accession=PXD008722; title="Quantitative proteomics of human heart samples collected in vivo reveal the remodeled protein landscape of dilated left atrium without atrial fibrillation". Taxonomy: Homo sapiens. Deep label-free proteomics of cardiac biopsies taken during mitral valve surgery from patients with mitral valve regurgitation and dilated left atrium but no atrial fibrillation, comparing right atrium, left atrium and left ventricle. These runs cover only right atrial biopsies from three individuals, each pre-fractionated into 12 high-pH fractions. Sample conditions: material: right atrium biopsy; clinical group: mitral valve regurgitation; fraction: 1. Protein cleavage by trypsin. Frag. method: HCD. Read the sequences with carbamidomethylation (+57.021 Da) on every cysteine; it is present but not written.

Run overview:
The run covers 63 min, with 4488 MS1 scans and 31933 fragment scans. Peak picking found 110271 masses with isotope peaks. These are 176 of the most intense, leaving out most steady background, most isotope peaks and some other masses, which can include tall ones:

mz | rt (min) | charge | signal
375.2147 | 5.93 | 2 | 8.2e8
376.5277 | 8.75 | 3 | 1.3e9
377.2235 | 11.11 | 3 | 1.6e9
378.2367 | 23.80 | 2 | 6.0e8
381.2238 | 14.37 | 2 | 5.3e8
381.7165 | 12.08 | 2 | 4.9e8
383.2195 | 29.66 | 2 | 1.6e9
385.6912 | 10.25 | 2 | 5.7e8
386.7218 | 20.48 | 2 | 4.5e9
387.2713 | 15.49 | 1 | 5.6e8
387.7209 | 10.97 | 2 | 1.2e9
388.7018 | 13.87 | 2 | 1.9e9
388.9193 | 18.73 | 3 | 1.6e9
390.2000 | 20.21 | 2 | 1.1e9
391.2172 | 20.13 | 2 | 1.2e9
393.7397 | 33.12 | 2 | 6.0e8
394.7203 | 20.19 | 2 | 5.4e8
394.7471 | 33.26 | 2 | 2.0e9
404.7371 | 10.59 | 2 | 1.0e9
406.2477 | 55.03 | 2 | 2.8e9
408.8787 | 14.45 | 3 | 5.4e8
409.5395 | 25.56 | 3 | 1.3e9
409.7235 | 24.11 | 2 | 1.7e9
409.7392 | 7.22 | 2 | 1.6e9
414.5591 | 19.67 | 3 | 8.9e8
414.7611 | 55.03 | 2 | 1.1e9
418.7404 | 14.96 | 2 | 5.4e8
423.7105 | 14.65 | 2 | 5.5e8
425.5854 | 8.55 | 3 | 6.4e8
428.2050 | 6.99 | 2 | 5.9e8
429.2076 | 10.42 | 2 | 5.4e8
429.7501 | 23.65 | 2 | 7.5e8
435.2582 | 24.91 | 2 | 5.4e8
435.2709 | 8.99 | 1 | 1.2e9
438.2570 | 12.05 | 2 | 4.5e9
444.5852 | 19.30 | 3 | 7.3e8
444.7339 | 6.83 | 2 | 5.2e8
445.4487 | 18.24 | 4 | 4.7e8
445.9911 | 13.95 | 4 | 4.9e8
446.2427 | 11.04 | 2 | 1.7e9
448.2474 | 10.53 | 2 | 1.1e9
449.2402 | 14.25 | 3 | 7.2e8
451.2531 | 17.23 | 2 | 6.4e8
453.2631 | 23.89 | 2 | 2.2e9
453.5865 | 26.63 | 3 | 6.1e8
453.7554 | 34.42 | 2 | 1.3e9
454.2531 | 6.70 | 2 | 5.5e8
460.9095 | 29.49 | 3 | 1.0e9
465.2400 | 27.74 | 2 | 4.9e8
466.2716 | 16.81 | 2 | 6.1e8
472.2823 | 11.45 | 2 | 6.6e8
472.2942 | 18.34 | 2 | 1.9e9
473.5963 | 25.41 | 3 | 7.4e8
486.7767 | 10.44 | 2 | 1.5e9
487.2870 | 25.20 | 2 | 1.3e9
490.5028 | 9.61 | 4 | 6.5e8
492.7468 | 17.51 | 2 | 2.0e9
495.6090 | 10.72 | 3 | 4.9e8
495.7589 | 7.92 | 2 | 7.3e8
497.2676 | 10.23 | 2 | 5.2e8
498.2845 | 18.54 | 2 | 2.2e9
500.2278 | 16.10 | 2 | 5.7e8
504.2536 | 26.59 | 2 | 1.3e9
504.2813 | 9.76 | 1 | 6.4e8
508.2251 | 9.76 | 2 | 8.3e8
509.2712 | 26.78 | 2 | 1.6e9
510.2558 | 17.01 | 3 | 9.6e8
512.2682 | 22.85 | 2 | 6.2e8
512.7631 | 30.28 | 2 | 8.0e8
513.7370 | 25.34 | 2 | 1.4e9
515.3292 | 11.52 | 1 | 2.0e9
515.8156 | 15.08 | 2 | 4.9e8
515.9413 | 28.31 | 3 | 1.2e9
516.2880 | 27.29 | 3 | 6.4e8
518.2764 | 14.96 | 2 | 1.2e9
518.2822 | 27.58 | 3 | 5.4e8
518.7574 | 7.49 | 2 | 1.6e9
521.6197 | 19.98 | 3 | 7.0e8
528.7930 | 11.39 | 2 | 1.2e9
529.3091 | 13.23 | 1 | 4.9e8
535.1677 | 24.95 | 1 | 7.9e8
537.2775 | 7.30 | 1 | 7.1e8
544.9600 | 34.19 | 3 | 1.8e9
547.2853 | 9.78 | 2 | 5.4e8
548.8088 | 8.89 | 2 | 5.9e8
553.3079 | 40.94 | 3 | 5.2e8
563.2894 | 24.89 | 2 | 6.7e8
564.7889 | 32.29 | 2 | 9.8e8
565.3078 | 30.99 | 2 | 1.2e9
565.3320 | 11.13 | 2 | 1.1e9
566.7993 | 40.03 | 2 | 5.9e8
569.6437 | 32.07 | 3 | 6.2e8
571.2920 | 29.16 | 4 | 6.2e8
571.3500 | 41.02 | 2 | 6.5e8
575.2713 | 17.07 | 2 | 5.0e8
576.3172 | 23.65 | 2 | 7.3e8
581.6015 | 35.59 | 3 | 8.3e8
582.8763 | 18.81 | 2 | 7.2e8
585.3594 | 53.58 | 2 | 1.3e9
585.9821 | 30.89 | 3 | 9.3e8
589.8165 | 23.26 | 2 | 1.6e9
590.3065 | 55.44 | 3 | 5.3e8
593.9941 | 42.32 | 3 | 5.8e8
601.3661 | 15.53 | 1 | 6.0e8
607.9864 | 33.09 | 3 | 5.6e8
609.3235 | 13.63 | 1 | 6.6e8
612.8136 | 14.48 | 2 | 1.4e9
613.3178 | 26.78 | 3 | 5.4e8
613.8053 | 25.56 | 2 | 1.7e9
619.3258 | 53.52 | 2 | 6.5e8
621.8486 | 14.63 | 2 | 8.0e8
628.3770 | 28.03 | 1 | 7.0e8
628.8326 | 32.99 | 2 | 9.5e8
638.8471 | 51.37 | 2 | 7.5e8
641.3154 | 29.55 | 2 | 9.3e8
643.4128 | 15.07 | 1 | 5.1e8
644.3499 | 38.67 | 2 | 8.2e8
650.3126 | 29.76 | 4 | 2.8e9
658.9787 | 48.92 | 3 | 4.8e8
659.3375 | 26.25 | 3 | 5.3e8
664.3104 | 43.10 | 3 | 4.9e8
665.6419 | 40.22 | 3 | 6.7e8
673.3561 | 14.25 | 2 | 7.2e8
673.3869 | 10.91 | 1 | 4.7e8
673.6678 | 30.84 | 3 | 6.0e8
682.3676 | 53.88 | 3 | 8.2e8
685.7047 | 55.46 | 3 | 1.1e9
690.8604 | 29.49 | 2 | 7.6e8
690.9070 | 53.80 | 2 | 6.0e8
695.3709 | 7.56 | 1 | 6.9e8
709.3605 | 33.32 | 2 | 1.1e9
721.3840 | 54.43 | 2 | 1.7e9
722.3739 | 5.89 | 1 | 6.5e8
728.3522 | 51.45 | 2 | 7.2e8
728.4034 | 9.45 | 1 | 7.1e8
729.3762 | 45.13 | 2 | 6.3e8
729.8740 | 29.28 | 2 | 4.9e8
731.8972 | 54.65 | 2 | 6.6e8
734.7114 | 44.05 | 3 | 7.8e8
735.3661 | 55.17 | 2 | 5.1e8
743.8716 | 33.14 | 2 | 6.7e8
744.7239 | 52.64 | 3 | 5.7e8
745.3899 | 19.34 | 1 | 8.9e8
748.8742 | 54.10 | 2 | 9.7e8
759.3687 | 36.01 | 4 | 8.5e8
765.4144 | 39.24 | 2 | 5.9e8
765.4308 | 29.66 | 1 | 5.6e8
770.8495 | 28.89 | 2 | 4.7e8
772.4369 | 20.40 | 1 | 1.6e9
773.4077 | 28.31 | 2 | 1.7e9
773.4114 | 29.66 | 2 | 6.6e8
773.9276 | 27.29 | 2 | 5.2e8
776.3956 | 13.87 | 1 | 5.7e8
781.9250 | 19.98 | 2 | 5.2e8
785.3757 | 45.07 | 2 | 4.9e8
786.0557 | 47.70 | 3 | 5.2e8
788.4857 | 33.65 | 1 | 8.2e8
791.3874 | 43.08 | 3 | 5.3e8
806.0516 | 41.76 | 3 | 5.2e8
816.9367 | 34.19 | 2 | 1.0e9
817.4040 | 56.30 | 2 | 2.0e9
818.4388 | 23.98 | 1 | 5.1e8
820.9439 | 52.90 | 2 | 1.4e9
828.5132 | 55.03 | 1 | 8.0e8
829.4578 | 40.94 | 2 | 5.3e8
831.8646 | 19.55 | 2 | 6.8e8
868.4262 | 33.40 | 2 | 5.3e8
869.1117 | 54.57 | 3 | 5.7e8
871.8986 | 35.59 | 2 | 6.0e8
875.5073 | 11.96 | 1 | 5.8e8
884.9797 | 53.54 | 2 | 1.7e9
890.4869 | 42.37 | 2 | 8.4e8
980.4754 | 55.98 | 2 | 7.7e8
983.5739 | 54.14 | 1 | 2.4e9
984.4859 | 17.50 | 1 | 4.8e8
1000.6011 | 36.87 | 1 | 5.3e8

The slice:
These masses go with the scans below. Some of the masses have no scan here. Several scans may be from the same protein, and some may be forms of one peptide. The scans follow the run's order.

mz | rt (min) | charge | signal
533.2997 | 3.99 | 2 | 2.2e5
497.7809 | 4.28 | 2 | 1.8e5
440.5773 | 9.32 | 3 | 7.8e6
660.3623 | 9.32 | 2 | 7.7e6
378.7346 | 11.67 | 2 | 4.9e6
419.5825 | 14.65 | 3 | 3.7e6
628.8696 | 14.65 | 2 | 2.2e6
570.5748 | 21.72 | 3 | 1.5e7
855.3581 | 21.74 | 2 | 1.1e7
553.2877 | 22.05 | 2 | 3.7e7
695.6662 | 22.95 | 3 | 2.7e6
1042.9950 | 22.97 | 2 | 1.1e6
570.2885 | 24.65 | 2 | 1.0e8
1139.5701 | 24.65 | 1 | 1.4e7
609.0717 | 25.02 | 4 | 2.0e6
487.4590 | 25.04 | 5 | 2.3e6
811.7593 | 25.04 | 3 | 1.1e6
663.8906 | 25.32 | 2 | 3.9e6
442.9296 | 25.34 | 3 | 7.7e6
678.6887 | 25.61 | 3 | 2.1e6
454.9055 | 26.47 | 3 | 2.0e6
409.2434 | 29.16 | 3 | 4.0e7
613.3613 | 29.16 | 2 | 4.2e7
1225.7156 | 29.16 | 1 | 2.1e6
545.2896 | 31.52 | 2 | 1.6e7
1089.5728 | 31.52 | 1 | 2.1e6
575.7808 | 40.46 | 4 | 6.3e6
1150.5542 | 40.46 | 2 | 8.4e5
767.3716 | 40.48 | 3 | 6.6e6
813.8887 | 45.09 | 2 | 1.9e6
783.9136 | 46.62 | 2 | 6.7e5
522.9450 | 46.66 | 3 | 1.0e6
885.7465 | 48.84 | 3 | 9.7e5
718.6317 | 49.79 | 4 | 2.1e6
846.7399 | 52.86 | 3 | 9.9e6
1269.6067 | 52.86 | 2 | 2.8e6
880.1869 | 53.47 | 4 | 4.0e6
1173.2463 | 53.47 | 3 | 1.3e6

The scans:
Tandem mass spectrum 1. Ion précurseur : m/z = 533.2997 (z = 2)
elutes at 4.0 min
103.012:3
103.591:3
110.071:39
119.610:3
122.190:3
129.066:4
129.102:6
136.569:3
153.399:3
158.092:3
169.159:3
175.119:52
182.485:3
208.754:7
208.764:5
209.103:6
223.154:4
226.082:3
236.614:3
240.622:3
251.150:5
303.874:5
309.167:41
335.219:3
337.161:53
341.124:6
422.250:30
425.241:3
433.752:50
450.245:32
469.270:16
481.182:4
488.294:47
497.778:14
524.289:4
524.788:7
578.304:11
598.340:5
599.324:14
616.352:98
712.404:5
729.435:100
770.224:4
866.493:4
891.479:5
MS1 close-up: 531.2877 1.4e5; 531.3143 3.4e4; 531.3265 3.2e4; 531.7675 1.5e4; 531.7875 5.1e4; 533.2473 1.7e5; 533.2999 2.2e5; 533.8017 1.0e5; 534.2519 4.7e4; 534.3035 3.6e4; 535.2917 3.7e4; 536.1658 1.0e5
Best match: AGAHLQGGAKR
P(correct): 99%
Protein: Glyceraldehyde-3-phosphate dehydrogenase (GAPDH, P04406)
Explained peaks:
729.435  y7
616.352  y6
337.161  b4
175.119  y1
433.752  y8^2
488.294  y5
309.167  a4
110.071  immonium H
450.245  b5
422.250  a5
469.270  y9^2
497.778  y10^2
599.324  y6-NH3
578.304  b6
524.788  parent-NH3^2
209.103  internal-AH
891.479  b10
251.150  internal-HL
712.404  y7-NH3
866.493  y8
524.289  parent-H2O^2
223.154  internal-HL-CO
129.066  b2
158.092  y1-NH3
425.241  y8-NH3^2

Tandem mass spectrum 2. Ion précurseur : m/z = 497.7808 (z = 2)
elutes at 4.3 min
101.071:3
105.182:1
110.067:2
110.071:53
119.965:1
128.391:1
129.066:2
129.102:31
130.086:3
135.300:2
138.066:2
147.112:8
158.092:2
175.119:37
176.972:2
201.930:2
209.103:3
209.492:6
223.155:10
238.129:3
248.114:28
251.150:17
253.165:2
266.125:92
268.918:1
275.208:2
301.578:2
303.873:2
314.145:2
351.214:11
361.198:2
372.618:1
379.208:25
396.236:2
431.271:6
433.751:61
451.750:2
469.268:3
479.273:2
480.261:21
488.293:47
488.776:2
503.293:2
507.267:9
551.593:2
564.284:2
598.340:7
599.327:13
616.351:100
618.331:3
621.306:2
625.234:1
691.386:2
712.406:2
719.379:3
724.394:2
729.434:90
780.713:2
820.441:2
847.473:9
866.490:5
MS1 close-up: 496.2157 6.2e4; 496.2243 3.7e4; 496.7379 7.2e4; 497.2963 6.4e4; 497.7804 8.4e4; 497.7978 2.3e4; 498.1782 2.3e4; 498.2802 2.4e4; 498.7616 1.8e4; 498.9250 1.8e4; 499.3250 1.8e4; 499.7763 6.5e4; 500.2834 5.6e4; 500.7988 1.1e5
Against scan 1, the neutral mass is about 71.04 Da lighter. The peaks in common include scan 1's y1, y5, y6, y7, y8, y8^2 and y9^2. Shifted by that mass: that scan's b4 to 266.125 (b3 here), b5 to 379.208 (b4 here), b6 to 507.267 (b5 here), b10 to 820.441 (b9 here).
Best match: GAHLQGGAKR
P(correct): 99%
Protein: Glyceraldehyde-3-phosphate dehydrogenase (GAPDH, P04406)
Explained peaks:
616.351  y6
266.125  b3
729.434  y7
433.751  y8^2
110.071  immonium H
488.293  y5
175.119  y1
248.114  b3-H2O
379.208  b4
251.150  internal-HL
599.327  y6-NH3
351.214  a4
223.155  internal-HL-CO
507.267  b5
431.271  y4
866.490  y8
101.071  a2
469.268  y9^2
209.103  internal-AH
238.129  a3
488.776  parent-H2O^2
820.441  b9
712.406  y7-NH3
158.092  y1-NH3
479.273  a5
621.306  b7
314.145  internal-QGGA
564.284  b6
361.198  b4-H2O
129.066  b2

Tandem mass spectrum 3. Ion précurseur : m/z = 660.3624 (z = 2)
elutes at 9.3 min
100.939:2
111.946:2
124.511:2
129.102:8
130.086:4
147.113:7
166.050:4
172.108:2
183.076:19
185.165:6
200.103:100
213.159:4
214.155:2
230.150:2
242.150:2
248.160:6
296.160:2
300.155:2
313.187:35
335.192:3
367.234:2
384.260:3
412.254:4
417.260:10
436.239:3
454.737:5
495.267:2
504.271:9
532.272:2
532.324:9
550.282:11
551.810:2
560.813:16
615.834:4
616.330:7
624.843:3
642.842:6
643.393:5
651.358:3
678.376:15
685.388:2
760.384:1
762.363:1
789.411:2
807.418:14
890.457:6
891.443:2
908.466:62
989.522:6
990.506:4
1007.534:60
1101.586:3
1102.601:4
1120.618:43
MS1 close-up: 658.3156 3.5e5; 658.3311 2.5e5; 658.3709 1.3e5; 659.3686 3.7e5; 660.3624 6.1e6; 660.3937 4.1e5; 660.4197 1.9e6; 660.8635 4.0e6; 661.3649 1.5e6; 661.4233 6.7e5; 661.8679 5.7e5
Best match: AQIVTEKNTSTK
P(correct): 99%
Protein: Reticulon-4 (RTN4, Q9NQC3)
Explained peaks:
200.103  b2
908.466  y8
1007.534  y9
1120.618  y10
313.187  b3
183.076  b2-NH3
560.813  y10^2
678.376  y6
807.418  y7
550.282  y5
504.271  y9^2
129.102  y1-H2O
147.113  y1
616.330  y11-NH3^2
248.160  y2
890.457  y8-H2O
989.522  y9-H2O
185.165  internal-IV-CO
454.737  y8^2
130.086  y1-NH3
1102.601  y10-H2O
990.506  y9-NH3
412.254  b4
213.159  internal-IV
615.834  y11-H2O^2
624.843  y11^2
651.358  parent-H2O^2
335.192  y3
436.239  y4
384.260  a4
891.443  y8-NH3
789.411  y7-H2O
495.267  y9-H2O^2
532.272  y5-H2O
296.160  b3-NH3
172.108  a2
551.810  y10-H2O^2
230.150  y2-H2O
214.155  internal-QI-CO
242.150  internal-QI

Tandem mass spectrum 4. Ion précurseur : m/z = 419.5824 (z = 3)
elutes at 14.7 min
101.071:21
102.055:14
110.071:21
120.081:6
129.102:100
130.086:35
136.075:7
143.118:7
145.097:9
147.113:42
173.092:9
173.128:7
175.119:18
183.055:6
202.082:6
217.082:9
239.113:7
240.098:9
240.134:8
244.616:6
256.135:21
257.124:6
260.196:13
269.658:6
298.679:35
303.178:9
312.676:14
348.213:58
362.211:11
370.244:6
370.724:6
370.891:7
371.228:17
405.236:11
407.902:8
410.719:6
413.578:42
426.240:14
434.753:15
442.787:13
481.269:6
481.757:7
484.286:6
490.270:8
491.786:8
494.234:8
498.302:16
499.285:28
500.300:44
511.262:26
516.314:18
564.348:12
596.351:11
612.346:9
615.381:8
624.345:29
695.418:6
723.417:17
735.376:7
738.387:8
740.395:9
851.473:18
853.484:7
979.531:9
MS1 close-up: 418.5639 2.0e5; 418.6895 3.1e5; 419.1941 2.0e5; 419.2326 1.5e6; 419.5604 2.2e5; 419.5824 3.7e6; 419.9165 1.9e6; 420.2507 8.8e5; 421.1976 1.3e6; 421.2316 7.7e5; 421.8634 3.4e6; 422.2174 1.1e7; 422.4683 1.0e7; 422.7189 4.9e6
Best match: EKDRLVQQLK
P(correct): 99%
Protein: ELKS/Rab6-interacting/CAST family member 1 (ERC1, Q8IUD2)
Explained peaks:
129.102  y1-H2O
500.300  y8^2
147.113  y1
413.578  parent-H2O^3
130.086  y1-NH3
624.345  b5-H2O
499.285  y4-NH3
511.262  b4-H2O
101.071  immonium Q
256.135  b4-H2O^2
516.314  y4
851.473  b7-H2O
723.417  b6-H2O
371.228  y3-NH3
498.302  y4-H2O
312.676  b5-H2O^2
426.240  b7-H2O^2
102.055  a1
442.787  y7^2
260.196  y2
564.348  y9^2
362.211  b6-H2O^2
979.531  b8-H2O
615.381  y5
490.270  b8-H2O^2
240.134  b2-H2O
491.786  y8-NH3^2
257.124  internal-QQ
484.286  internal-DRLV
370.244  y3-H2O

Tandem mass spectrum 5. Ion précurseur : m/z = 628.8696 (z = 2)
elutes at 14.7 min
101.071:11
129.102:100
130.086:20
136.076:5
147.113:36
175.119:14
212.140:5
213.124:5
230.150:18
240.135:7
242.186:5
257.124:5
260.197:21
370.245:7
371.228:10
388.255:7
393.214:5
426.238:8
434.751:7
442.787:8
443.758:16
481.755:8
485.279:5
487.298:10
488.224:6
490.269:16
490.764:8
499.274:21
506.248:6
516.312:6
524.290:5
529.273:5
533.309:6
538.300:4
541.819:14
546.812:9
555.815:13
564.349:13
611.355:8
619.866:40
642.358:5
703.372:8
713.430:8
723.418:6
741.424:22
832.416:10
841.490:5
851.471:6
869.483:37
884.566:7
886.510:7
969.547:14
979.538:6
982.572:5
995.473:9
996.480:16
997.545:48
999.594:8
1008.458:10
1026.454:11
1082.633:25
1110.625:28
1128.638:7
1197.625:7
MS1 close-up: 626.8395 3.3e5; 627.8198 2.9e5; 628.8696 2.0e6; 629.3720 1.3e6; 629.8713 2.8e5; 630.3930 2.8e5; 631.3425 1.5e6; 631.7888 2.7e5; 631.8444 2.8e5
The same neutral mass as scan 4, at another charge and at about the same time. Recurring here: scan 4's y1, y2, y4, y7^2 and y9^2.
Best match: EKDRLVQQLK
P(correct): 99%
Protein: ELKS/Rab6-interacting/CAST family member 1 (ERC1, Q8IUD2)
Explained peaks:
129.102  y1-H2O
997.545  b8
619.866  parent-H2O^2
869.483  b7
147.113  y1
1110.625  b9
1082.633  a9
741.424  b6
260.197  y2
499.274  b8^2
130.086  y1-NH3
230.150  a2
490.269  b8-H2O^2
969.547  a8
564.349  y9^2
555.815  b9^2
101.071  immonium Q
371.228  y3-NH3
546.812  b9-H2O^2
426.238  b7-H2O^2
713.430  a6
490.764  b8-NH3^2
999.594  y8
442.787  y7^2
388.255  y3
240.135  b2-H2O
884.566  y7
370.245  y3-H2O
979.538  b8-H2O
723.418  b6-H2O
516.312  y4
851.471  b7-H2O
257.124  internal-QQ
642.358  b5
242.186  y2-H2O
982.572  y8-NH3
529.273  b4
841.490  a7

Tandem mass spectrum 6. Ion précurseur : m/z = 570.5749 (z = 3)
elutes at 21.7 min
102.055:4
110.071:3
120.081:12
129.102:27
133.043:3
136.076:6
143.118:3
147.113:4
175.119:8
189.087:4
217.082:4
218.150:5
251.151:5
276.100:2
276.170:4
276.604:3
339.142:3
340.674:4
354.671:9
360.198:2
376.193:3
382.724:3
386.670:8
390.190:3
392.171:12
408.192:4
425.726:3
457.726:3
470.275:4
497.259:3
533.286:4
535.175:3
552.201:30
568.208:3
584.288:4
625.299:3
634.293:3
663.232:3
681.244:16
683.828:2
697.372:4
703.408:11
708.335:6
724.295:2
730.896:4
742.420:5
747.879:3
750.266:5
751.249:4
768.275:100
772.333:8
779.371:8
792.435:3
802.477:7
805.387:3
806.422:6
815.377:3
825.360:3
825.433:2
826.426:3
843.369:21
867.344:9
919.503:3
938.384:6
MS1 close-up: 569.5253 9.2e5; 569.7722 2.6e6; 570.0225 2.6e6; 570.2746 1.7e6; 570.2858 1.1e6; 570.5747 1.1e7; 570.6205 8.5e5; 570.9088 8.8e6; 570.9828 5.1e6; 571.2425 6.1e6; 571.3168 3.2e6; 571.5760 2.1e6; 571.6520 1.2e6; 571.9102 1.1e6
Best match: FKYEGM(+15.99)AVSECGCR
P(correct): 98%
Protein: Bone morphogenetic protein 10 (BMP10, O95393)
Explained peaks:
768.275  y6
552.201  y4
843.369  b7
681.244  y5
120.081  immonium F
392.171  y3
867.344  y7
772.333  b6
386.670  b6^2
779.371  b7-CH4SO
175.119  y1
136.076  immonium Y
708.335  b6-CH4SO
938.384  y8
750.266  y6-H2O
276.170  b2
102.055  immonium E
217.082  internal-SE
189.087  internal-SE-CO
751.249  y6-NH3
133.043  immonium C(cam)
663.232  y5-H2O
535.175  y4-NH3
625.299  b5
825.360  b7-H2O
276.604  y4^2
815.377  a7
276.100  internal-GM(+15.99)A

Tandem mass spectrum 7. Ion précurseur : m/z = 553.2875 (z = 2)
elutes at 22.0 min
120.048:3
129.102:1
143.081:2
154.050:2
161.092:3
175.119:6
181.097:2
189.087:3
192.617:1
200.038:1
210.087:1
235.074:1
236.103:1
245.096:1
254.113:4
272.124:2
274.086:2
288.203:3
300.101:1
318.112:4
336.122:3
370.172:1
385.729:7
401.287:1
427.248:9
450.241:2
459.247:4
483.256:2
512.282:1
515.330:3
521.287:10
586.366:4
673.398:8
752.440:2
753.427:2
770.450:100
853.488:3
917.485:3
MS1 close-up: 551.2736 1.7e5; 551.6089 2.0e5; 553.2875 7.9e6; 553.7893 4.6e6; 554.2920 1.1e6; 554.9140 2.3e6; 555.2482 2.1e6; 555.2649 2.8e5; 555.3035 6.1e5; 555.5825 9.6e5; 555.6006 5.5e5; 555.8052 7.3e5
Best match: TSM(+15.99)PSANIIR
P(correct): 99%
Protein: Bone morphogenetic protein 10 (BMP10, O95393)
Explained peaks:
770.450  y7
521.287  parent-CH4SO^2
427.248  y8-CH4SO^2
673.398  y6
385.729  y7^2
175.119  y1
586.366  y5
459.247  y8^2
318.112  b3-H2O
853.488  y8-CH4SO
917.485  y8
288.203  y2
189.087  b2
336.122  b3
161.092  a2
515.330  y4
753.427  y7-NH3
752.440  y7-H2O
272.124  b3-CH4SO
450.241  y8-H2O^2
483.256  internal-PSANI
235.074  internal-SM(+15.99)
245.096  internal-M(+15.99)P
401.287  y3
370.172  internal-PSAN

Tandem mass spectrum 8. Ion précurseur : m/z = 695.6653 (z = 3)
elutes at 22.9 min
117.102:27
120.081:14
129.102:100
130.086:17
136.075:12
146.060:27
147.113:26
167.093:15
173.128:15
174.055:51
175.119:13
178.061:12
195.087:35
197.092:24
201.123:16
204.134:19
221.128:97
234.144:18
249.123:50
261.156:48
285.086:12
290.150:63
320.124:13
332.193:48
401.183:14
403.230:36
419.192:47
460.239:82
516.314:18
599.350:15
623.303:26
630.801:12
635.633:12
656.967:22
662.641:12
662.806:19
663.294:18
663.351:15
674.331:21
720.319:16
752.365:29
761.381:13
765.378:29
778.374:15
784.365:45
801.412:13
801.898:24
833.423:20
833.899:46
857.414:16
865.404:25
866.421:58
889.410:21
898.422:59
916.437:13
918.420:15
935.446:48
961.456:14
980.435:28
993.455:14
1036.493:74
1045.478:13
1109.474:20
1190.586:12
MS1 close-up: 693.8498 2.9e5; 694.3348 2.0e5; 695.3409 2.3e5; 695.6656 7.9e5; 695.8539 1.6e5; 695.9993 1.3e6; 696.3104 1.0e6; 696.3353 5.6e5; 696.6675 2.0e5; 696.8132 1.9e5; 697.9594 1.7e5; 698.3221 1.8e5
Best match: VW(+3.99)EVKDSKEDSDM(+15.99)LAAGGK
P(correct): 90%
Protein: Reticulon-4 (RTN4, Q9NQC3)
Explained peaks:
129.102  y1-H2O
290.150  b2
898.422  y17^2
866.421  y17-CH4SO^2
261.156  y3
332.193  y4
419.192  b3
833.899  y16^2
784.365  y15^2
403.230  y5
752.365  y15-CH4SO^2
980.435  y10
147.113  y1
865.404  y9
801.898  y16-CH4SO^2
674.331  parent-CH4SO^3
889.410  y17-H2O^2
1109.474  y11
662.806  y13^2
204.134  y2
516.314  y6
130.086  y1-NH3
720.319  y14^2
599.350  y7-CH4SO
778.374  y8
663.351  y7
961.456  y18-CH4SO^2
401.183  b3-H2O
993.455  y18^2
801.412  y9-CH4SO
916.437  y10-CH4SO
1045.478  y11-CH4SO
761.381  b6
662.641  y18^3

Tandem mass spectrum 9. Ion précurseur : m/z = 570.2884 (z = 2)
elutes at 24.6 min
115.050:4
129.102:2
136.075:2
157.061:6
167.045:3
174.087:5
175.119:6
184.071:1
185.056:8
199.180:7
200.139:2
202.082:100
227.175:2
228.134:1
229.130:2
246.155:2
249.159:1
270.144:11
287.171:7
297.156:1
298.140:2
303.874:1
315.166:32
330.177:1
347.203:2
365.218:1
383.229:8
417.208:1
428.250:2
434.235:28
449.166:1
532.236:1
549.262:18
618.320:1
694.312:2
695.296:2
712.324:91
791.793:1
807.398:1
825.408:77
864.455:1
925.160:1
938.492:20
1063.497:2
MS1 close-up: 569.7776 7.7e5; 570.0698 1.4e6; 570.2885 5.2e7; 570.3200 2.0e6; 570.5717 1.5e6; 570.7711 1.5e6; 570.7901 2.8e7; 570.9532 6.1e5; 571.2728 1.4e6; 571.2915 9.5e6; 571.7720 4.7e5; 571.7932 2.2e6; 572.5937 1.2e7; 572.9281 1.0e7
Best match: SNIIYDSTAR
P(correct): 99%
Protein: Bone morphogenetic protein 10 (BMP10, O95393)
Explained peaks:
202.082  b2
712.324  y6
825.408  y7
315.166  b3
434.235  y4
938.492  y8
549.262  y5
185.056  b2-NH3
199.180  internal-II-CO
287.171  a3
175.119  y1
174.087  a2
136.075  immonium Y
298.140  b3-NH3
200.139  internal-NI-CO
695.296  y6-NH3
428.250  b4
694.312  y6-H2O
227.175  internal-II
229.130  y2-NH3
246.155  y2
347.203  y3
807.398  y7-H2O
417.208  y4-NH3
228.134  internal-NI
532.236  y5-NH3
184.071  b2-H2O
330.177  y3-NH3
297.156  b3-H2O

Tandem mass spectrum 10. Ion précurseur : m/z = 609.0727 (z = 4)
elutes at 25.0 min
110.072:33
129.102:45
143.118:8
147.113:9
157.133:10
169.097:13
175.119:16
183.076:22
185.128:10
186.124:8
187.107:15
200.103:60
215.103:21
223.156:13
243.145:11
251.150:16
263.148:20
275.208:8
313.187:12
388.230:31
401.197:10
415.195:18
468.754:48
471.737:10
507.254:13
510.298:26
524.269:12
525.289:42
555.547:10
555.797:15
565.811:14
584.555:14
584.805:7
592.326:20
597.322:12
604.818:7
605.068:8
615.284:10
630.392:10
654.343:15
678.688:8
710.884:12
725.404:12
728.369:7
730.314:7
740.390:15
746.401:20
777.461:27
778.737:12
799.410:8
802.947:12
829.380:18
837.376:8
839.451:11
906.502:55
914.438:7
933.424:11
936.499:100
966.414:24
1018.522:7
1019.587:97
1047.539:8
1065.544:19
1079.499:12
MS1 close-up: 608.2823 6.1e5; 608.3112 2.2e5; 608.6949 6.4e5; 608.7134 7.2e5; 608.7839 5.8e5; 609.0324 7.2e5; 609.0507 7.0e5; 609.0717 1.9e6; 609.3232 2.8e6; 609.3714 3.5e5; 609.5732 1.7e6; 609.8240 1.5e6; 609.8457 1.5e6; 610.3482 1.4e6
Best match: VDGKEYHLAINKEPNSLHGGVR
P(correct): 99%
Protein: Galactose mutarotase (GALM, Q96C23)
Explained peaks:
936.499  y9
468.754  y9^2
525.289  y5
110.072  immonium H
388.230  y4
215.103  b2
746.401  y14^2
263.148  y5^2
1065.544  y10
415.195  b7^2
829.380  b7
251.150  internal-HL
175.119  y1
740.390  y20^3
654.343  y12^2
555.797  y20^4+i
187.107  a2
507.254  b9^2
223.156  internal-HL-CO
710.884  y13^2
725.404  y7
524.269  y10-H2O^2
597.322  y11^2
802.947  y15^2
778.737  y21^3
243.145  internal-NK
839.451  y8
185.128  internal-LA
471.737  b8^2
157.133  internal-LA-CO
555.547  y20^4
186.124  internal-GK
678.688  y18^3
605.068  parent-NH3^4+i
1047.539  y10-H2O
604.818  parent-NH3^4

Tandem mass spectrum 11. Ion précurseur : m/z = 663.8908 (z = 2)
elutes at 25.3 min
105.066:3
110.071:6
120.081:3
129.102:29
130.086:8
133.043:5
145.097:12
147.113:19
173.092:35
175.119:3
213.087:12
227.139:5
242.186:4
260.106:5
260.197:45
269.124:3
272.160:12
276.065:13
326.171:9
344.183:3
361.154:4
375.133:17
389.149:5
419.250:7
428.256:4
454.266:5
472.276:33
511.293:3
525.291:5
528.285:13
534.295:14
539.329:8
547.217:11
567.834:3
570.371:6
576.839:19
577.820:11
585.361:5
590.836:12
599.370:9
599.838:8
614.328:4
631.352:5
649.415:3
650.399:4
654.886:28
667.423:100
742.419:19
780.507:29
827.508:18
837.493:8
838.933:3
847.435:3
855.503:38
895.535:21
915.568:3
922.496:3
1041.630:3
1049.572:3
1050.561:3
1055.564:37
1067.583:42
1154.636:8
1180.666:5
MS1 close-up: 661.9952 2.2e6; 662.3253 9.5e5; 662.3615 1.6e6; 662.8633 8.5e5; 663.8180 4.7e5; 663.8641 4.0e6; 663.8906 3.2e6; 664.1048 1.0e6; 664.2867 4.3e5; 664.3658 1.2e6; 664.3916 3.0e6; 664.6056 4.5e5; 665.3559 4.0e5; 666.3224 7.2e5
Best match: ERAGLSKLPDLK
P(correct): 99%
Protein: Mitochondrial import receptor subunit TOM20 homolog (TOMM20, Q15388)
Explained peaks:
260.197  y2
1067.583  b10
855.503  b8
472.276  y4
129.102  y1-H2O
654.886  parent-H2O^2
742.419  b7
147.113  y1
827.508  a8
534.295  b10^2
590.836  b11^2
326.171  internal-LPD
599.370  y11^2
837.493  b8-H2O
130.086  y1-NH3
419.250  b8-H2O^2
525.291  b10-H2O^2
1180.666  b11
454.266  y4-H2O
585.361  y5
428.256  b8^2
614.328  b6
242.186  y2-H2O
1049.572  b10-H2O
1050.561  b10-NH3
1041.630  y10
269.124  b2-NH3
Further peaks fit a co-eluting peptide: TAVCDIPPRGLK (2+, m/z 663.86): b2 173.092, b3 272.160, b5 547.217, y5 570.371, y6 667.423, y7 780.507, y8 895.535, y9 1055.564, y10 1154.636

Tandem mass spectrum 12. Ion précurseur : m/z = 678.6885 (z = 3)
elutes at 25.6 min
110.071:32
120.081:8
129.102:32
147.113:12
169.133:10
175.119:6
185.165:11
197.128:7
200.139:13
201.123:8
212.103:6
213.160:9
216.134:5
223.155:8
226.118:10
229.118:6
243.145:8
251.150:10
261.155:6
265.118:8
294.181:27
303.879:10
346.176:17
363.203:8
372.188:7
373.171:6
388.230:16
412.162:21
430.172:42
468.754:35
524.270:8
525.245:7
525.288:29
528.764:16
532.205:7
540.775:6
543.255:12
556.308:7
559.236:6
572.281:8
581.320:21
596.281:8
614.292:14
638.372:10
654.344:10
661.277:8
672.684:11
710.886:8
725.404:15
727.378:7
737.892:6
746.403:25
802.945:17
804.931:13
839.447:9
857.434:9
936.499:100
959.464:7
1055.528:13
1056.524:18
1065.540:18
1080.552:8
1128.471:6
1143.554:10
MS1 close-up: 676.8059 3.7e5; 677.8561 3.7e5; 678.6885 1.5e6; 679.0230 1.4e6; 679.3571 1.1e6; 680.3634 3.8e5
Compared with scan 10, the neutral mass is about 399.22 Da lighter. The peaks in common include scan 10's y8, y9, y9^2, y10, y12^2, y13^2, y14^2 and y15^2. Shifted by that mass: scan 10's b7 to 430.172 (b3 here).
Best match: EYHLAINKEPNSLHGGVR
P(correct): 99%
Protein: Galactose mutarotase (GALM, Q96C23)
Explained peaks:
936.499  y9
430.172  b3
468.754  y9^2
110.071  immonium H
525.288  y5
746.403  y14^2
412.162  b3-H2O
581.320  y16^3
1065.540  y10
802.945  y15^2
388.230  y4
725.404  y7
614.292  b5
543.255  b4
672.684  parent-H2O^3
251.150  internal-HL
638.372  y6
654.344  y12^2
839.447  y8
710.886  y13^2
363.203  y7^2
524.270  y10-H2O^2
1080.552  b9-H2O
596.281  b5-H2O
243.145  internal-NK
201.123  internal-SL
223.155  internal-HL-CO
265.118  a2
727.378  b6
525.245  b4-H2O
372.188  internal-NKE
175.119  y1
212.103  internal-PN
540.775  b9-H2O^2
737.892  y14-NH3^2

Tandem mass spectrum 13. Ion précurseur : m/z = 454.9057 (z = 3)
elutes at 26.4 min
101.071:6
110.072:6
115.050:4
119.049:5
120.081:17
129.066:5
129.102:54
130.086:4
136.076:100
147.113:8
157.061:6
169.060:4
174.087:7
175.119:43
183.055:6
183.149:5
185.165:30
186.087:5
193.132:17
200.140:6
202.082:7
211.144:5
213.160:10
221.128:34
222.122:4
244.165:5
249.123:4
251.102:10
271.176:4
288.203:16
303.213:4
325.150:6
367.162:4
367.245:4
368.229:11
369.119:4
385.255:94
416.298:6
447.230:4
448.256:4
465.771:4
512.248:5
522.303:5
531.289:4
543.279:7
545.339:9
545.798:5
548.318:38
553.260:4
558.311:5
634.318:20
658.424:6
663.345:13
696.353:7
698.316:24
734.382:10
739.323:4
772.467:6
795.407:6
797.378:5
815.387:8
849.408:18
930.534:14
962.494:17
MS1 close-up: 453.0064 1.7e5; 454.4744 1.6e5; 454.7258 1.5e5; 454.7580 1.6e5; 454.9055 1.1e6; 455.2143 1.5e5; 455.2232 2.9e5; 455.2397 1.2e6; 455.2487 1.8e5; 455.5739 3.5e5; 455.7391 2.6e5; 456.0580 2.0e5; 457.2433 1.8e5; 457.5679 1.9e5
Best match: NSAKLDADYPLR
P(correct): 99%
Protein: Density-regulated protein (DENR, O43583)
Explained peaks:
136.076  immonium Y
385.255  y3
175.119  y1
548.318  y4
849.408  y7
193.132  y3^2
962.494  y8
288.203  y2
663.345  y5
368.229  y3-NH3
734.382  y6
815.387  b8
174.087  a2
202.082  b2
200.140  internal-AK
797.378  b8-H2O
183.149  internal-PL-CO
211.144  internal-PL
545.798  y9^2
531.289  y4-NH3
367.245  y3-H2O
271.176  y2-NH3

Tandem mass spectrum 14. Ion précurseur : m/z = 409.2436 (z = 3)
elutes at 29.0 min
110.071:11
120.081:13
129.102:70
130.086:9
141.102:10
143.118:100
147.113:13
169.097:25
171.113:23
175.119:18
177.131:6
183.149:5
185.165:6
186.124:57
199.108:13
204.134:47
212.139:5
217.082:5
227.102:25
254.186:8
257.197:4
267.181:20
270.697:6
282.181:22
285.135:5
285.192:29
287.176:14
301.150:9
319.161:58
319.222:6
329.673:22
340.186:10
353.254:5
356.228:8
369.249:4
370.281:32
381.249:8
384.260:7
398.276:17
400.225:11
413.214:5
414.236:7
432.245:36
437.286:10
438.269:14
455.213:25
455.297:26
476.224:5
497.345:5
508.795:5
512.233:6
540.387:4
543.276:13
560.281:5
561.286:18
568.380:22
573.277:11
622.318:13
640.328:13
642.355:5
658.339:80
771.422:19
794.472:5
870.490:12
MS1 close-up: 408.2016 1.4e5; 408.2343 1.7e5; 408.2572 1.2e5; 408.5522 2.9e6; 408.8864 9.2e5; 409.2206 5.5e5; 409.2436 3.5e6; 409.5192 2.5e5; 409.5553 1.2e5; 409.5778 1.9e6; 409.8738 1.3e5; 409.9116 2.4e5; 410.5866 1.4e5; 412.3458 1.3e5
Best match: AVGKVIPELN(+0.98)GK
P(correct): 99%
Protein: Glyceraldehyde-3-phosphate dehydrogenase (GAPDH, P04406)
Explained peaks:
143.118  a2
658.339  y6
129.102  y1-H2O
319.161  y3
186.124  y2-H2O
204.134  y2
432.245  y4
285.192  internal-VGK
455.297  b5
227.102  internal-PE
455.213  internal-PELN(+0.98)
171.113  b2
568.380  b6
329.673  y6^2
771.422  y7
561.286  y5
398.276  internal-GKVI
438.269  b5-NH3
640.328  y6-H2O
147.113  y1
199.108  internal-PE-CO
543.276  y5-H2O
870.490  y8
340.186  internal-IPE
437.286  b5-H2O
301.150  y3-H2O
130.086  y1-NH3
356.228  b4
414.236  y4-H2O
384.260  internal-VGKV
512.233  internal-PELN(+0.98)G
794.472  b8
540.387  a6

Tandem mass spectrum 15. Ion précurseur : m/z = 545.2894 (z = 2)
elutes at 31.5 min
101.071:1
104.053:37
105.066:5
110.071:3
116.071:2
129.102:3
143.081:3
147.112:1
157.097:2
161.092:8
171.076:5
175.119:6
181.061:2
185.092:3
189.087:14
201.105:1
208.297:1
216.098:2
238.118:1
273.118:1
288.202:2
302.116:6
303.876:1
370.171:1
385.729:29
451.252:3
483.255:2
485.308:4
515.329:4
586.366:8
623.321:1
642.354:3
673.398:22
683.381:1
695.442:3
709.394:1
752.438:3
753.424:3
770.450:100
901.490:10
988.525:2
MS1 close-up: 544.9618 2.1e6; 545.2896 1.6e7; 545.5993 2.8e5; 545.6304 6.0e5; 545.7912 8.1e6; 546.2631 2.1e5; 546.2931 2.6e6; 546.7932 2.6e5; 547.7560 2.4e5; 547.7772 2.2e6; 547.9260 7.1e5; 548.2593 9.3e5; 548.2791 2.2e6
Against scan 7, this peptide measures about 16.00 Da lighter. Shared peaks include that scan's b2, y1, y2, y4, y5, y6, y7 and y7^2. Moved by the same mass, divided by the ion's charge: that scan's y8 to 901.490, y8^2 to 451.252.
Best match: TSMPSANIIR
P(correct): 99%
Protein: Bone morphogenetic protein 10 (BMP10, O95393)
Explained peaks:
770.450  y7
104.053  immonium M
385.729  y7^2
673.398  y6
189.087  b2
901.490  y8
586.366  y5
161.092  a2
175.119  y1
302.116  b3-H2O
171.076  b2-H2O
515.329  y4
753.424  y7-NH3
451.252  y8^2
752.438  y7-H2O
185.092  internal-PS
483.255  internal-PSANI
157.097  internal-PS-CO
988.525  y9
288.202  y2
370.171  internal-PSAN
273.118  internal-SAN

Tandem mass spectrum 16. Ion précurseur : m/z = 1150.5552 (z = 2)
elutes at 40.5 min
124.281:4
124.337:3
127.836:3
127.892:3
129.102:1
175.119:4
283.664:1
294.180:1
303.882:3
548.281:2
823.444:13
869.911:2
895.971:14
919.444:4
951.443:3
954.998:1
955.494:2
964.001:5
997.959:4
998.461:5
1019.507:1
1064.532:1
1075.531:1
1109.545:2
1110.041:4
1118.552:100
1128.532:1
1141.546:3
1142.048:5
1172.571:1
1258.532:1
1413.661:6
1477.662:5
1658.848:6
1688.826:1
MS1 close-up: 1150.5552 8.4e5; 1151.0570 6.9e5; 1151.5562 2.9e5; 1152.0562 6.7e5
Best match: VAVEAPM(+15.99)REEYADFKPFER
P(correct): 90%
Protein: Reticulon-4 (RTN4, Q9NQC3)
Explained peaks:
1118.552  parent-CH4SO^2
823.444  y6
1413.661  b13-CH4SO
1142.048  parent-NH3^2
1477.662  b13
919.444  y15-CH4SO^2
175.119  y1
951.443  y15^2
1141.546  parent-H2O^2
548.281  y4
1688.826  b15-CH4SO
1172.571  y9
1128.532  b10
1064.532  b10-CH4SO

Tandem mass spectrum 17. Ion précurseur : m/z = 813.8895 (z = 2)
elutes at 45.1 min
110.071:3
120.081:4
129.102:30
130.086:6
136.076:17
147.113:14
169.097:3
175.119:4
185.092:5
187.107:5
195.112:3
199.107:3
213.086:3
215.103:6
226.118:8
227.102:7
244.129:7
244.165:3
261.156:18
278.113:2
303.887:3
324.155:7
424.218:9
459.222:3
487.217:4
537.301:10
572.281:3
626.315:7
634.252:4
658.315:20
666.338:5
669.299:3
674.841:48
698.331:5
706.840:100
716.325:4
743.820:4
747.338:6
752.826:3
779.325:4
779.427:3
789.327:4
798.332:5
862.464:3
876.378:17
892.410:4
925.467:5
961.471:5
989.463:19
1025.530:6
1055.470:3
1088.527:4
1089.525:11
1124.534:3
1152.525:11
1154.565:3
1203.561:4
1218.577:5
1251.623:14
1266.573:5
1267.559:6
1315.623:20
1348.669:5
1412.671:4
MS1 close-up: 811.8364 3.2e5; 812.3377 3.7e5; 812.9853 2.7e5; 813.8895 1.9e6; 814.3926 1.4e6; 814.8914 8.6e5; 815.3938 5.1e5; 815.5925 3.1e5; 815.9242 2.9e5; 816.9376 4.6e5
Best match: VDPPEYM(+15.99)LELYNK
P(correct): 99%
Protein: Bone morphogenetic protein 10 (BMP10, O95393)
Explained peaks:
706.840  y11^2
674.841  y11-CH4SO^2
129.102  y1-H2O
658.315  y10^2
1315.623  y10
261.156  y2
136.076  immonium Y
1251.623  y10-CH4SO
147.113  y1
1089.525  y8
537.301  y4
424.218  y3
324.155  internal-PPE
626.315  y10-CH4SO^2
244.129  y2-NH3
227.102  internal-PE
215.103  b2
1025.530  y8-CH4SO
747.338  internal-PPEYM(+15.99)L
130.086  y1-NH3
1348.669  y11-CH4SO
1218.577  y9
187.107  a2
185.092  internal-DP-CO
698.331  y11-NH3^2
666.338  y5
1412.671  y11
634.252  internal-PPEYM(+15.99)
779.325  internal-PEYM(+15.99)LE
1203.561  b10
487.217  internal-PPEY
779.427  y6
199.107  internal-PE-CO
1154.565  y9-CH4SO
195.112  internal-PP
213.086  internal-DP
862.464  y7-CH4SO
278.113  internal-YN

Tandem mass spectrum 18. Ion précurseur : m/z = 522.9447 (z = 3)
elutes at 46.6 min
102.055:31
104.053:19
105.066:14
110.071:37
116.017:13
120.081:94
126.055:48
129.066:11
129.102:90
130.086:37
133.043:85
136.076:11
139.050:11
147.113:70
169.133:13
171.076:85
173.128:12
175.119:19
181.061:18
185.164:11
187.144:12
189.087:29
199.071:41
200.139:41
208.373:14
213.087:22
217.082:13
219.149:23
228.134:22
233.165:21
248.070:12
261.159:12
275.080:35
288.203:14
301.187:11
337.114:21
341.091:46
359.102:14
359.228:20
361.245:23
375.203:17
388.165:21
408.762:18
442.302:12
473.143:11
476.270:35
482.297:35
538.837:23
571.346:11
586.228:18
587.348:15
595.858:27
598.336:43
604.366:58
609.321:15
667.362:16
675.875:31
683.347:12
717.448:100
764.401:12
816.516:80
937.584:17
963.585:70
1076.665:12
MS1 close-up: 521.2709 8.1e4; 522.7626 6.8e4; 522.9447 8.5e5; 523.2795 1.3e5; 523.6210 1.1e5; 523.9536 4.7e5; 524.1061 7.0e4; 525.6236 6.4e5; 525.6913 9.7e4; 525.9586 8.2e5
Best match: ESCNLFVLKDTLK
P(correct): 99%
Protein: 72 kDa type IV collagenase (MMP2, P08253)
Explained peaks:
717.448  y6
120.081  immonium F
129.102  y1-H2O
133.043  immonium C(cam)
816.516  y7
963.585  y8
147.113  y1
604.366  y5
199.071  b2-H2O
200.139  internal-NL-CO
130.086  y1-NH3
275.080  internal-CN
476.270  y4
482.297  y8^2
102.055  a1
675.875  y11^2
189.087  a2
595.858  y10^2
361.245  y3
538.837  y9^2
228.134  internal-NL
233.165  internal-LF-CO
388.165  internal-CNL
359.228  y6^2
408.762  y7^2
586.228  b5-H2O
375.203  internal-NLF
667.362  y11-NH3^2
359.102  b3-H2O
217.082  b2
248.070  internal-SC
1076.665  y9
261.159  internal-LF
473.143  b4-H2O

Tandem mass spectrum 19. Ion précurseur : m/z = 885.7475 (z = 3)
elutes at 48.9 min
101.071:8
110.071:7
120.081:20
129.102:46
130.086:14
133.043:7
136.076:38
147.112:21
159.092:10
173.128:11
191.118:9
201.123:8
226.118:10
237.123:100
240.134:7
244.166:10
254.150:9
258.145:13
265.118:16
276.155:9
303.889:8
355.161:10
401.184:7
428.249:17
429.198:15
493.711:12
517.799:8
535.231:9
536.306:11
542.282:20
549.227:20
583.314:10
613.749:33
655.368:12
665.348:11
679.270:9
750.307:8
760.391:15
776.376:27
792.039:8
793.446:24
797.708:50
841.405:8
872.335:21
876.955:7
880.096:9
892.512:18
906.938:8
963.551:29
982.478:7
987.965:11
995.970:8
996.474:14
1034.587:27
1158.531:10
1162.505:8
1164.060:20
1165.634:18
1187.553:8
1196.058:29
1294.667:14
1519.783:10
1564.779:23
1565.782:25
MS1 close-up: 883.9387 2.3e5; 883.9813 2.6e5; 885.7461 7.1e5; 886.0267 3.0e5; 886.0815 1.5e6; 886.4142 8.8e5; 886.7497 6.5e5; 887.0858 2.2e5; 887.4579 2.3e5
Best match: TYPGVM(+15.99)HSSCPQEMAAVKEFLEK
P(correct): 99%
Protein: Acyl-protein thioesterase 2 (LYPLA2, O95372)
Explained peaks:
237.123  a2
797.708  y21^3
129.102  y1-H2O
136.076  immonium Y
1196.058  y21^2
963.551  y8
1034.587  y9
793.446  y6
147.112  y1
120.081  immonium F
1164.060  y21-CH4SO^2
1165.634  y10
892.512  y7
428.249  internal-AVKE
265.118  b2
760.391  y13^2
130.086  y1-NH3
1294.667  y11
996.474  y17^2+i
258.145  y2-H2O
536.306  y4
665.348  y5
583.314  y10^2
1519.783  y13
355.161  internal-PQE
226.118  internal-PQ
276.155  y2
254.150  internal-PGV
995.970  y17^2
101.071  immonium Q
1187.553  y21-NH3^2
517.799  y9^2
401.184  b4-H2O
110.071  immonium H
133.043  immonium C(cam)

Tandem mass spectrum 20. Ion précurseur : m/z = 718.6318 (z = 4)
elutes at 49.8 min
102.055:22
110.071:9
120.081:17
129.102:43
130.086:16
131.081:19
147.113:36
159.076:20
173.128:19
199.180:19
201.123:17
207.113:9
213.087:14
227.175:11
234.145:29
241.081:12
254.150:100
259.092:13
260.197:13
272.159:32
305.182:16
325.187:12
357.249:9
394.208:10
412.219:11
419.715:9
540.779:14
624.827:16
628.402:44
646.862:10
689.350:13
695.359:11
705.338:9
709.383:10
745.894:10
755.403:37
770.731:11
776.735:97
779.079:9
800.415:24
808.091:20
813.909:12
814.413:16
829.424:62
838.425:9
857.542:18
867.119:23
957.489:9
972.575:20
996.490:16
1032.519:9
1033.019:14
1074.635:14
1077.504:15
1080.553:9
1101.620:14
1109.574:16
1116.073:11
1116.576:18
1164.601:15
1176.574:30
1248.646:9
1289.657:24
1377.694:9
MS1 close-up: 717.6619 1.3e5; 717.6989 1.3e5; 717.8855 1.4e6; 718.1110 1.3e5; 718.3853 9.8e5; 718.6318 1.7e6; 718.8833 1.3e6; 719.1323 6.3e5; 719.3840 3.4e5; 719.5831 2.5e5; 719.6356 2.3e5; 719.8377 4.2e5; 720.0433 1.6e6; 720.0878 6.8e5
Best match: ASLLSAPPCRDIVIEM(+15.99)EDTKPLLASK with an M+1 precursor
P(correct): 99%
Protein: Myoferlin (MYOF, Q9NZM1)
Explained peaks:
254.150  b3-H2O
776.735  y20^3
829.424  y22^3
628.402  y6
129.102  y1-H2O
147.113  y1
272.159  b3
234.145  y2
800.415  y21^3
867.119  y23^3
102.055  immonium E
159.076  b2
972.575  y9
131.081  a2
199.180  internal-LL-CO
857.542  y8
1116.576  y19^2+i
201.123  y4-NH3^2
130.086  y1-NH3
624.827  y11^2
305.182  y3
1164.601  y20^2
1101.620  y10
689.350  y12^2
1116.073  y19^2
227.175  internal-LL
745.894  y13^2
1248.646  y11
1377.694  y12

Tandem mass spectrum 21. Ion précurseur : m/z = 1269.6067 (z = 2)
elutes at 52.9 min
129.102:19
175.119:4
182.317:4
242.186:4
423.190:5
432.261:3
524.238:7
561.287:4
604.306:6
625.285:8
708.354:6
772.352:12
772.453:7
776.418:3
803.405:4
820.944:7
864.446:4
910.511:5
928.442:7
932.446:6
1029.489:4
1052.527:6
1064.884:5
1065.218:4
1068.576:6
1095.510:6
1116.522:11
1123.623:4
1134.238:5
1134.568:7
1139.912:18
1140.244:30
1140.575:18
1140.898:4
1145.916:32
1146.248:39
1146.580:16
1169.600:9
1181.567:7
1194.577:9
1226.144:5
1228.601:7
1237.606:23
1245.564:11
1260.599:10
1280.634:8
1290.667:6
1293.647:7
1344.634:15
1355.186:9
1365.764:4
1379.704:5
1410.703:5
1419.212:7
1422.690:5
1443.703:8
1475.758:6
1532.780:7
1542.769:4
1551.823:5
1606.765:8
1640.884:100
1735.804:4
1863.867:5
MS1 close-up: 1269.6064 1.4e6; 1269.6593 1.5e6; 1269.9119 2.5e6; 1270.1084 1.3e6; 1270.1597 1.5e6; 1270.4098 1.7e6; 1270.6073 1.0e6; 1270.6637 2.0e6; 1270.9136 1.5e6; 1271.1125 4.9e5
Best match: IKW(+3.99)GDAGAEYVVESTGVFTTM(+15.99)EK
P(correct): 90%
Protein: Glyceraldehyde-3-phosphate dehydrogenase (GAPDH, P04406)
Explained peaks:
1237.606  parent-CH4SO^2
129.102  y1-H2O
1344.634  y12
772.352  y6
1245.564  y11
1116.522  y10
1260.599  parent-H2O^2
1194.577  b11
1280.634  y12-CH4SO
625.285  y5
1606.765  y14
1443.703  y13
1181.567  y11-CH4SO
928.442  y8
1293.647  b12
524.238  y4
1095.510  b10
604.306  b5
1052.527  y10-CH4SO
932.446  b9
708.354  y6-CH4SO
1422.690  b13
423.190  y3
1863.867  y17
1379.704  y13-CH4SO
1029.489  y9
1542.769  y14-CH4SO
1735.804  y15
561.287  y5-CH4SO
803.405  b8
864.446  y8-CH4SO
242.186  b2
432.261  b3

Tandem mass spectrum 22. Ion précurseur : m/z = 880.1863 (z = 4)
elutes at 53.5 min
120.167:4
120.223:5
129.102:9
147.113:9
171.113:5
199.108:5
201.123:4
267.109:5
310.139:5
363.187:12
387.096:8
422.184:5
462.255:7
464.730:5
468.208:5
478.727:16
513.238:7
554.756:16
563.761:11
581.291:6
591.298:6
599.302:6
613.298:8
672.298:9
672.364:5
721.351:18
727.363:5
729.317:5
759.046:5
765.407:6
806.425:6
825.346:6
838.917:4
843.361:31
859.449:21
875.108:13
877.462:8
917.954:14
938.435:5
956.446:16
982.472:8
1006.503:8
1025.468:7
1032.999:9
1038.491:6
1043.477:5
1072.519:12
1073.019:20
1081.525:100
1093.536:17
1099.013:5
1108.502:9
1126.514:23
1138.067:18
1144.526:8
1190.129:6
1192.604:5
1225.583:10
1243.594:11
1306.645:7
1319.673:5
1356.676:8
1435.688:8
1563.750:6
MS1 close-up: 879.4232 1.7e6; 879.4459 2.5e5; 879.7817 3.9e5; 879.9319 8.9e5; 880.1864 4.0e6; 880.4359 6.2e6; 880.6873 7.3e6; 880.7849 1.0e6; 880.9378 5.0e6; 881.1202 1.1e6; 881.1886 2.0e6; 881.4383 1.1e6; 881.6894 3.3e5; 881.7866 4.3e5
Best match: EHEYLGNLSTVLPTEGTLQENVSEASKEVSEK
P(correct): 99%
Protein: Reticulon-4 (RTN4, Q9NQC3)
Explained peaks:
1081.525  y20^2
843.361  b7
1126.514  b10-H2O
859.449  y8-H2O
1073.019  y20-NH3^2
721.351  y20^3
1138.067  y21^2
1093.536  y10
956.446  b8
478.727  b8^2
917.954  y17^2
363.187  y3
1072.519  y20-H2O^2
563.761  b10-H2O^2
1243.594  b11
1225.583  b11-H2O
129.102  y1-H2O
672.298  b5
1032.999  y19^2
147.113  y1
1356.676  b12
613.298  b11-H2O^2
1144.526  b10
1006.503  y9
1435.688  y13
982.472  y18^2
877.462  y8
1306.645  y12
1025.468  b9-H2O
462.255  y4
513.238  b9-H2O^2
806.425  y7
591.298  y5
1563.750  y14
599.302  internal-PTEGTL
825.346  b7-H2O
267.109  b2
938.435  b8-H2O
759.046  y21^3
171.113  internal-LG
1043.477  b9
1192.604  y11
422.184  b7^2
199.108  internal-PT
727.363  b13^2
729.317  b6
201.123  internal-LS
838.917  y15^2

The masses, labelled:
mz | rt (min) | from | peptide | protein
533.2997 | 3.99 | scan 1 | AGAHLQGGAKR | GAPDH
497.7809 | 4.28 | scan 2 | GAHLQGGAKR | GAPDH
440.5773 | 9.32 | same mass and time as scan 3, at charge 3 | AQIVTEKNTSTK | RTN4
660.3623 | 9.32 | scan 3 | AQIVTEKNTSTK | RTN4
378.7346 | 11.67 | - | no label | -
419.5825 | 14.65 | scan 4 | EKDRLVQQLK | ERC1
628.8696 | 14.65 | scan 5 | EKDRLVQQLK | ERC1
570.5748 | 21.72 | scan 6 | FKYEGM(+15.99)AVSECGCR | BMP10
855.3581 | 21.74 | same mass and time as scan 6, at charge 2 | FKYEGM(+15.99)AVSECGCR | BMP10
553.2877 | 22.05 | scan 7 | TSM(+15.99)PSANIIR | BMP10
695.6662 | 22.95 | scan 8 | VW(+3.99)EVKDSKEDSDM(+15.99)LAAGGK | RTN4
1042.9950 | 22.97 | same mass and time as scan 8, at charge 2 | VW(+3.99)EVKDSKEDSDM(+15.99)LAAGGK | RTN4
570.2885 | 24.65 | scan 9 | SNIIYDSTAR | BMP10
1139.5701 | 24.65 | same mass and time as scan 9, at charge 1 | SNIIYDSTAR | BMP10
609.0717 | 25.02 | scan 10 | VDGKEYHLAINKEPNSLHGGVR | GALM
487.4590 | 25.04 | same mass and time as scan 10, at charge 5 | VDGKEYHLAINKEPNSLHGGVR | GALM
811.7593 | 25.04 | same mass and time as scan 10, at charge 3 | VDGKEYHLAINKEPNSLHGGVR | GALM
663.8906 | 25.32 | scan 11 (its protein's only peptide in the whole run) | ERAGLSKLPDLK | TOMM20 (rests on one peptide)
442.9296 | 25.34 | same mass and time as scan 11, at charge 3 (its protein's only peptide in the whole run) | ERAGLSKLPDLK | TOMM20 (rests on one peptide)
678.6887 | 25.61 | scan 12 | EYHLAINKEPNSLHGGVR | GALM
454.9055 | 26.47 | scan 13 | NSAKLDADYPLR | DENR
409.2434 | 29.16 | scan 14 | AVGKVIPELN(+0.98)GK | GAPDH
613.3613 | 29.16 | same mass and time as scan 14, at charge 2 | AVGKVIPELN(+0.98)GK | GAPDH
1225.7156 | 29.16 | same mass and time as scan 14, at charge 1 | AVGKVIPELN(+0.98)GK | GAPDH
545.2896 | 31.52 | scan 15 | TSMPSANIIR | BMP10
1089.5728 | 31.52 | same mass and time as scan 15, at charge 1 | TSMPSANIIR | BMP10
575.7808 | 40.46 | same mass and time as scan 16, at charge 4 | VAVEAPM(+15.99)REEYADFKPFER | RTN4
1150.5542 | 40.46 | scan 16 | VAVEAPM(+15.99)REEYADFKPFER | RTN4
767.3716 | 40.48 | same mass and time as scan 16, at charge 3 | VAVEAPM(+15.99)REEYADFKPFER | RTN4
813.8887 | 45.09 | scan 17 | VDPPEYM(+15.99)LELYNK | BMP10
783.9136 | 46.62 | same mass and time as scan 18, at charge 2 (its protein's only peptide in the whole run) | ESCNLFVLKDTLK | MMP2 (rests on one peptide)
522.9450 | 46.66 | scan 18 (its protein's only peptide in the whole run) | ESCNLFVLKDTLK | MMP2 (rests on one peptide)
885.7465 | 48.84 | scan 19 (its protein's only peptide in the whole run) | TYPGVM(+15.99)HSSCPQEMAAVKEFLEK | LYPLA2 (rests on one peptide)
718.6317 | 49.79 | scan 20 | ASLLSAPPCRDIVIEM(+15.99)EDTKPLLASK with an M+1 precursor | MYOF
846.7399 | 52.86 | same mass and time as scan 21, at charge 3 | IKW(+3.99)GDAGAEYVVESTGVFTTM(+15.99)EK | GAPDH
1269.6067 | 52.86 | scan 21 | IKW(+3.99)GDAGAEYVVESTGVFTTM(+15.99)EK | GAPDH
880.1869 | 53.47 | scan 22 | EHEYLGNLSTVLPTEGTLQENVSEASKEVSEK | RTN4
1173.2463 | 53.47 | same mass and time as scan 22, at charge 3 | EHEYLGNLSTVLPTEGTLQENVSEASKEVSEK | RTN4

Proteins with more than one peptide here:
- Scans 1, 2, 14 and 21: 4 peptides of Glyceraldehyde-3-phosphate dehydrogenase (GAPDH, P04406). These scans cover residues 85-118 and 216-227 of its 335 residues.
- Scans 3, 8, 16 and 22: 4 peptides of Reticulon-4 (RTN4, Q9NQC3). These scans cover residues 248-279, 374-411 and 502-513 of its 1192 residues.
- Scans 6, 7, 9, 15 and 17: 4 peptides of Bone morphogenetic protein 10 (BMP10, O95393). These scans cover residues 79-91, 97-106, 304-313 and 411-424 of its 424 residues.
- Scans 10 and 12: 2 peptides of Galactose mutarotase (GALM, Q96C23). These scans cover residues 90-111 of its 342 residues.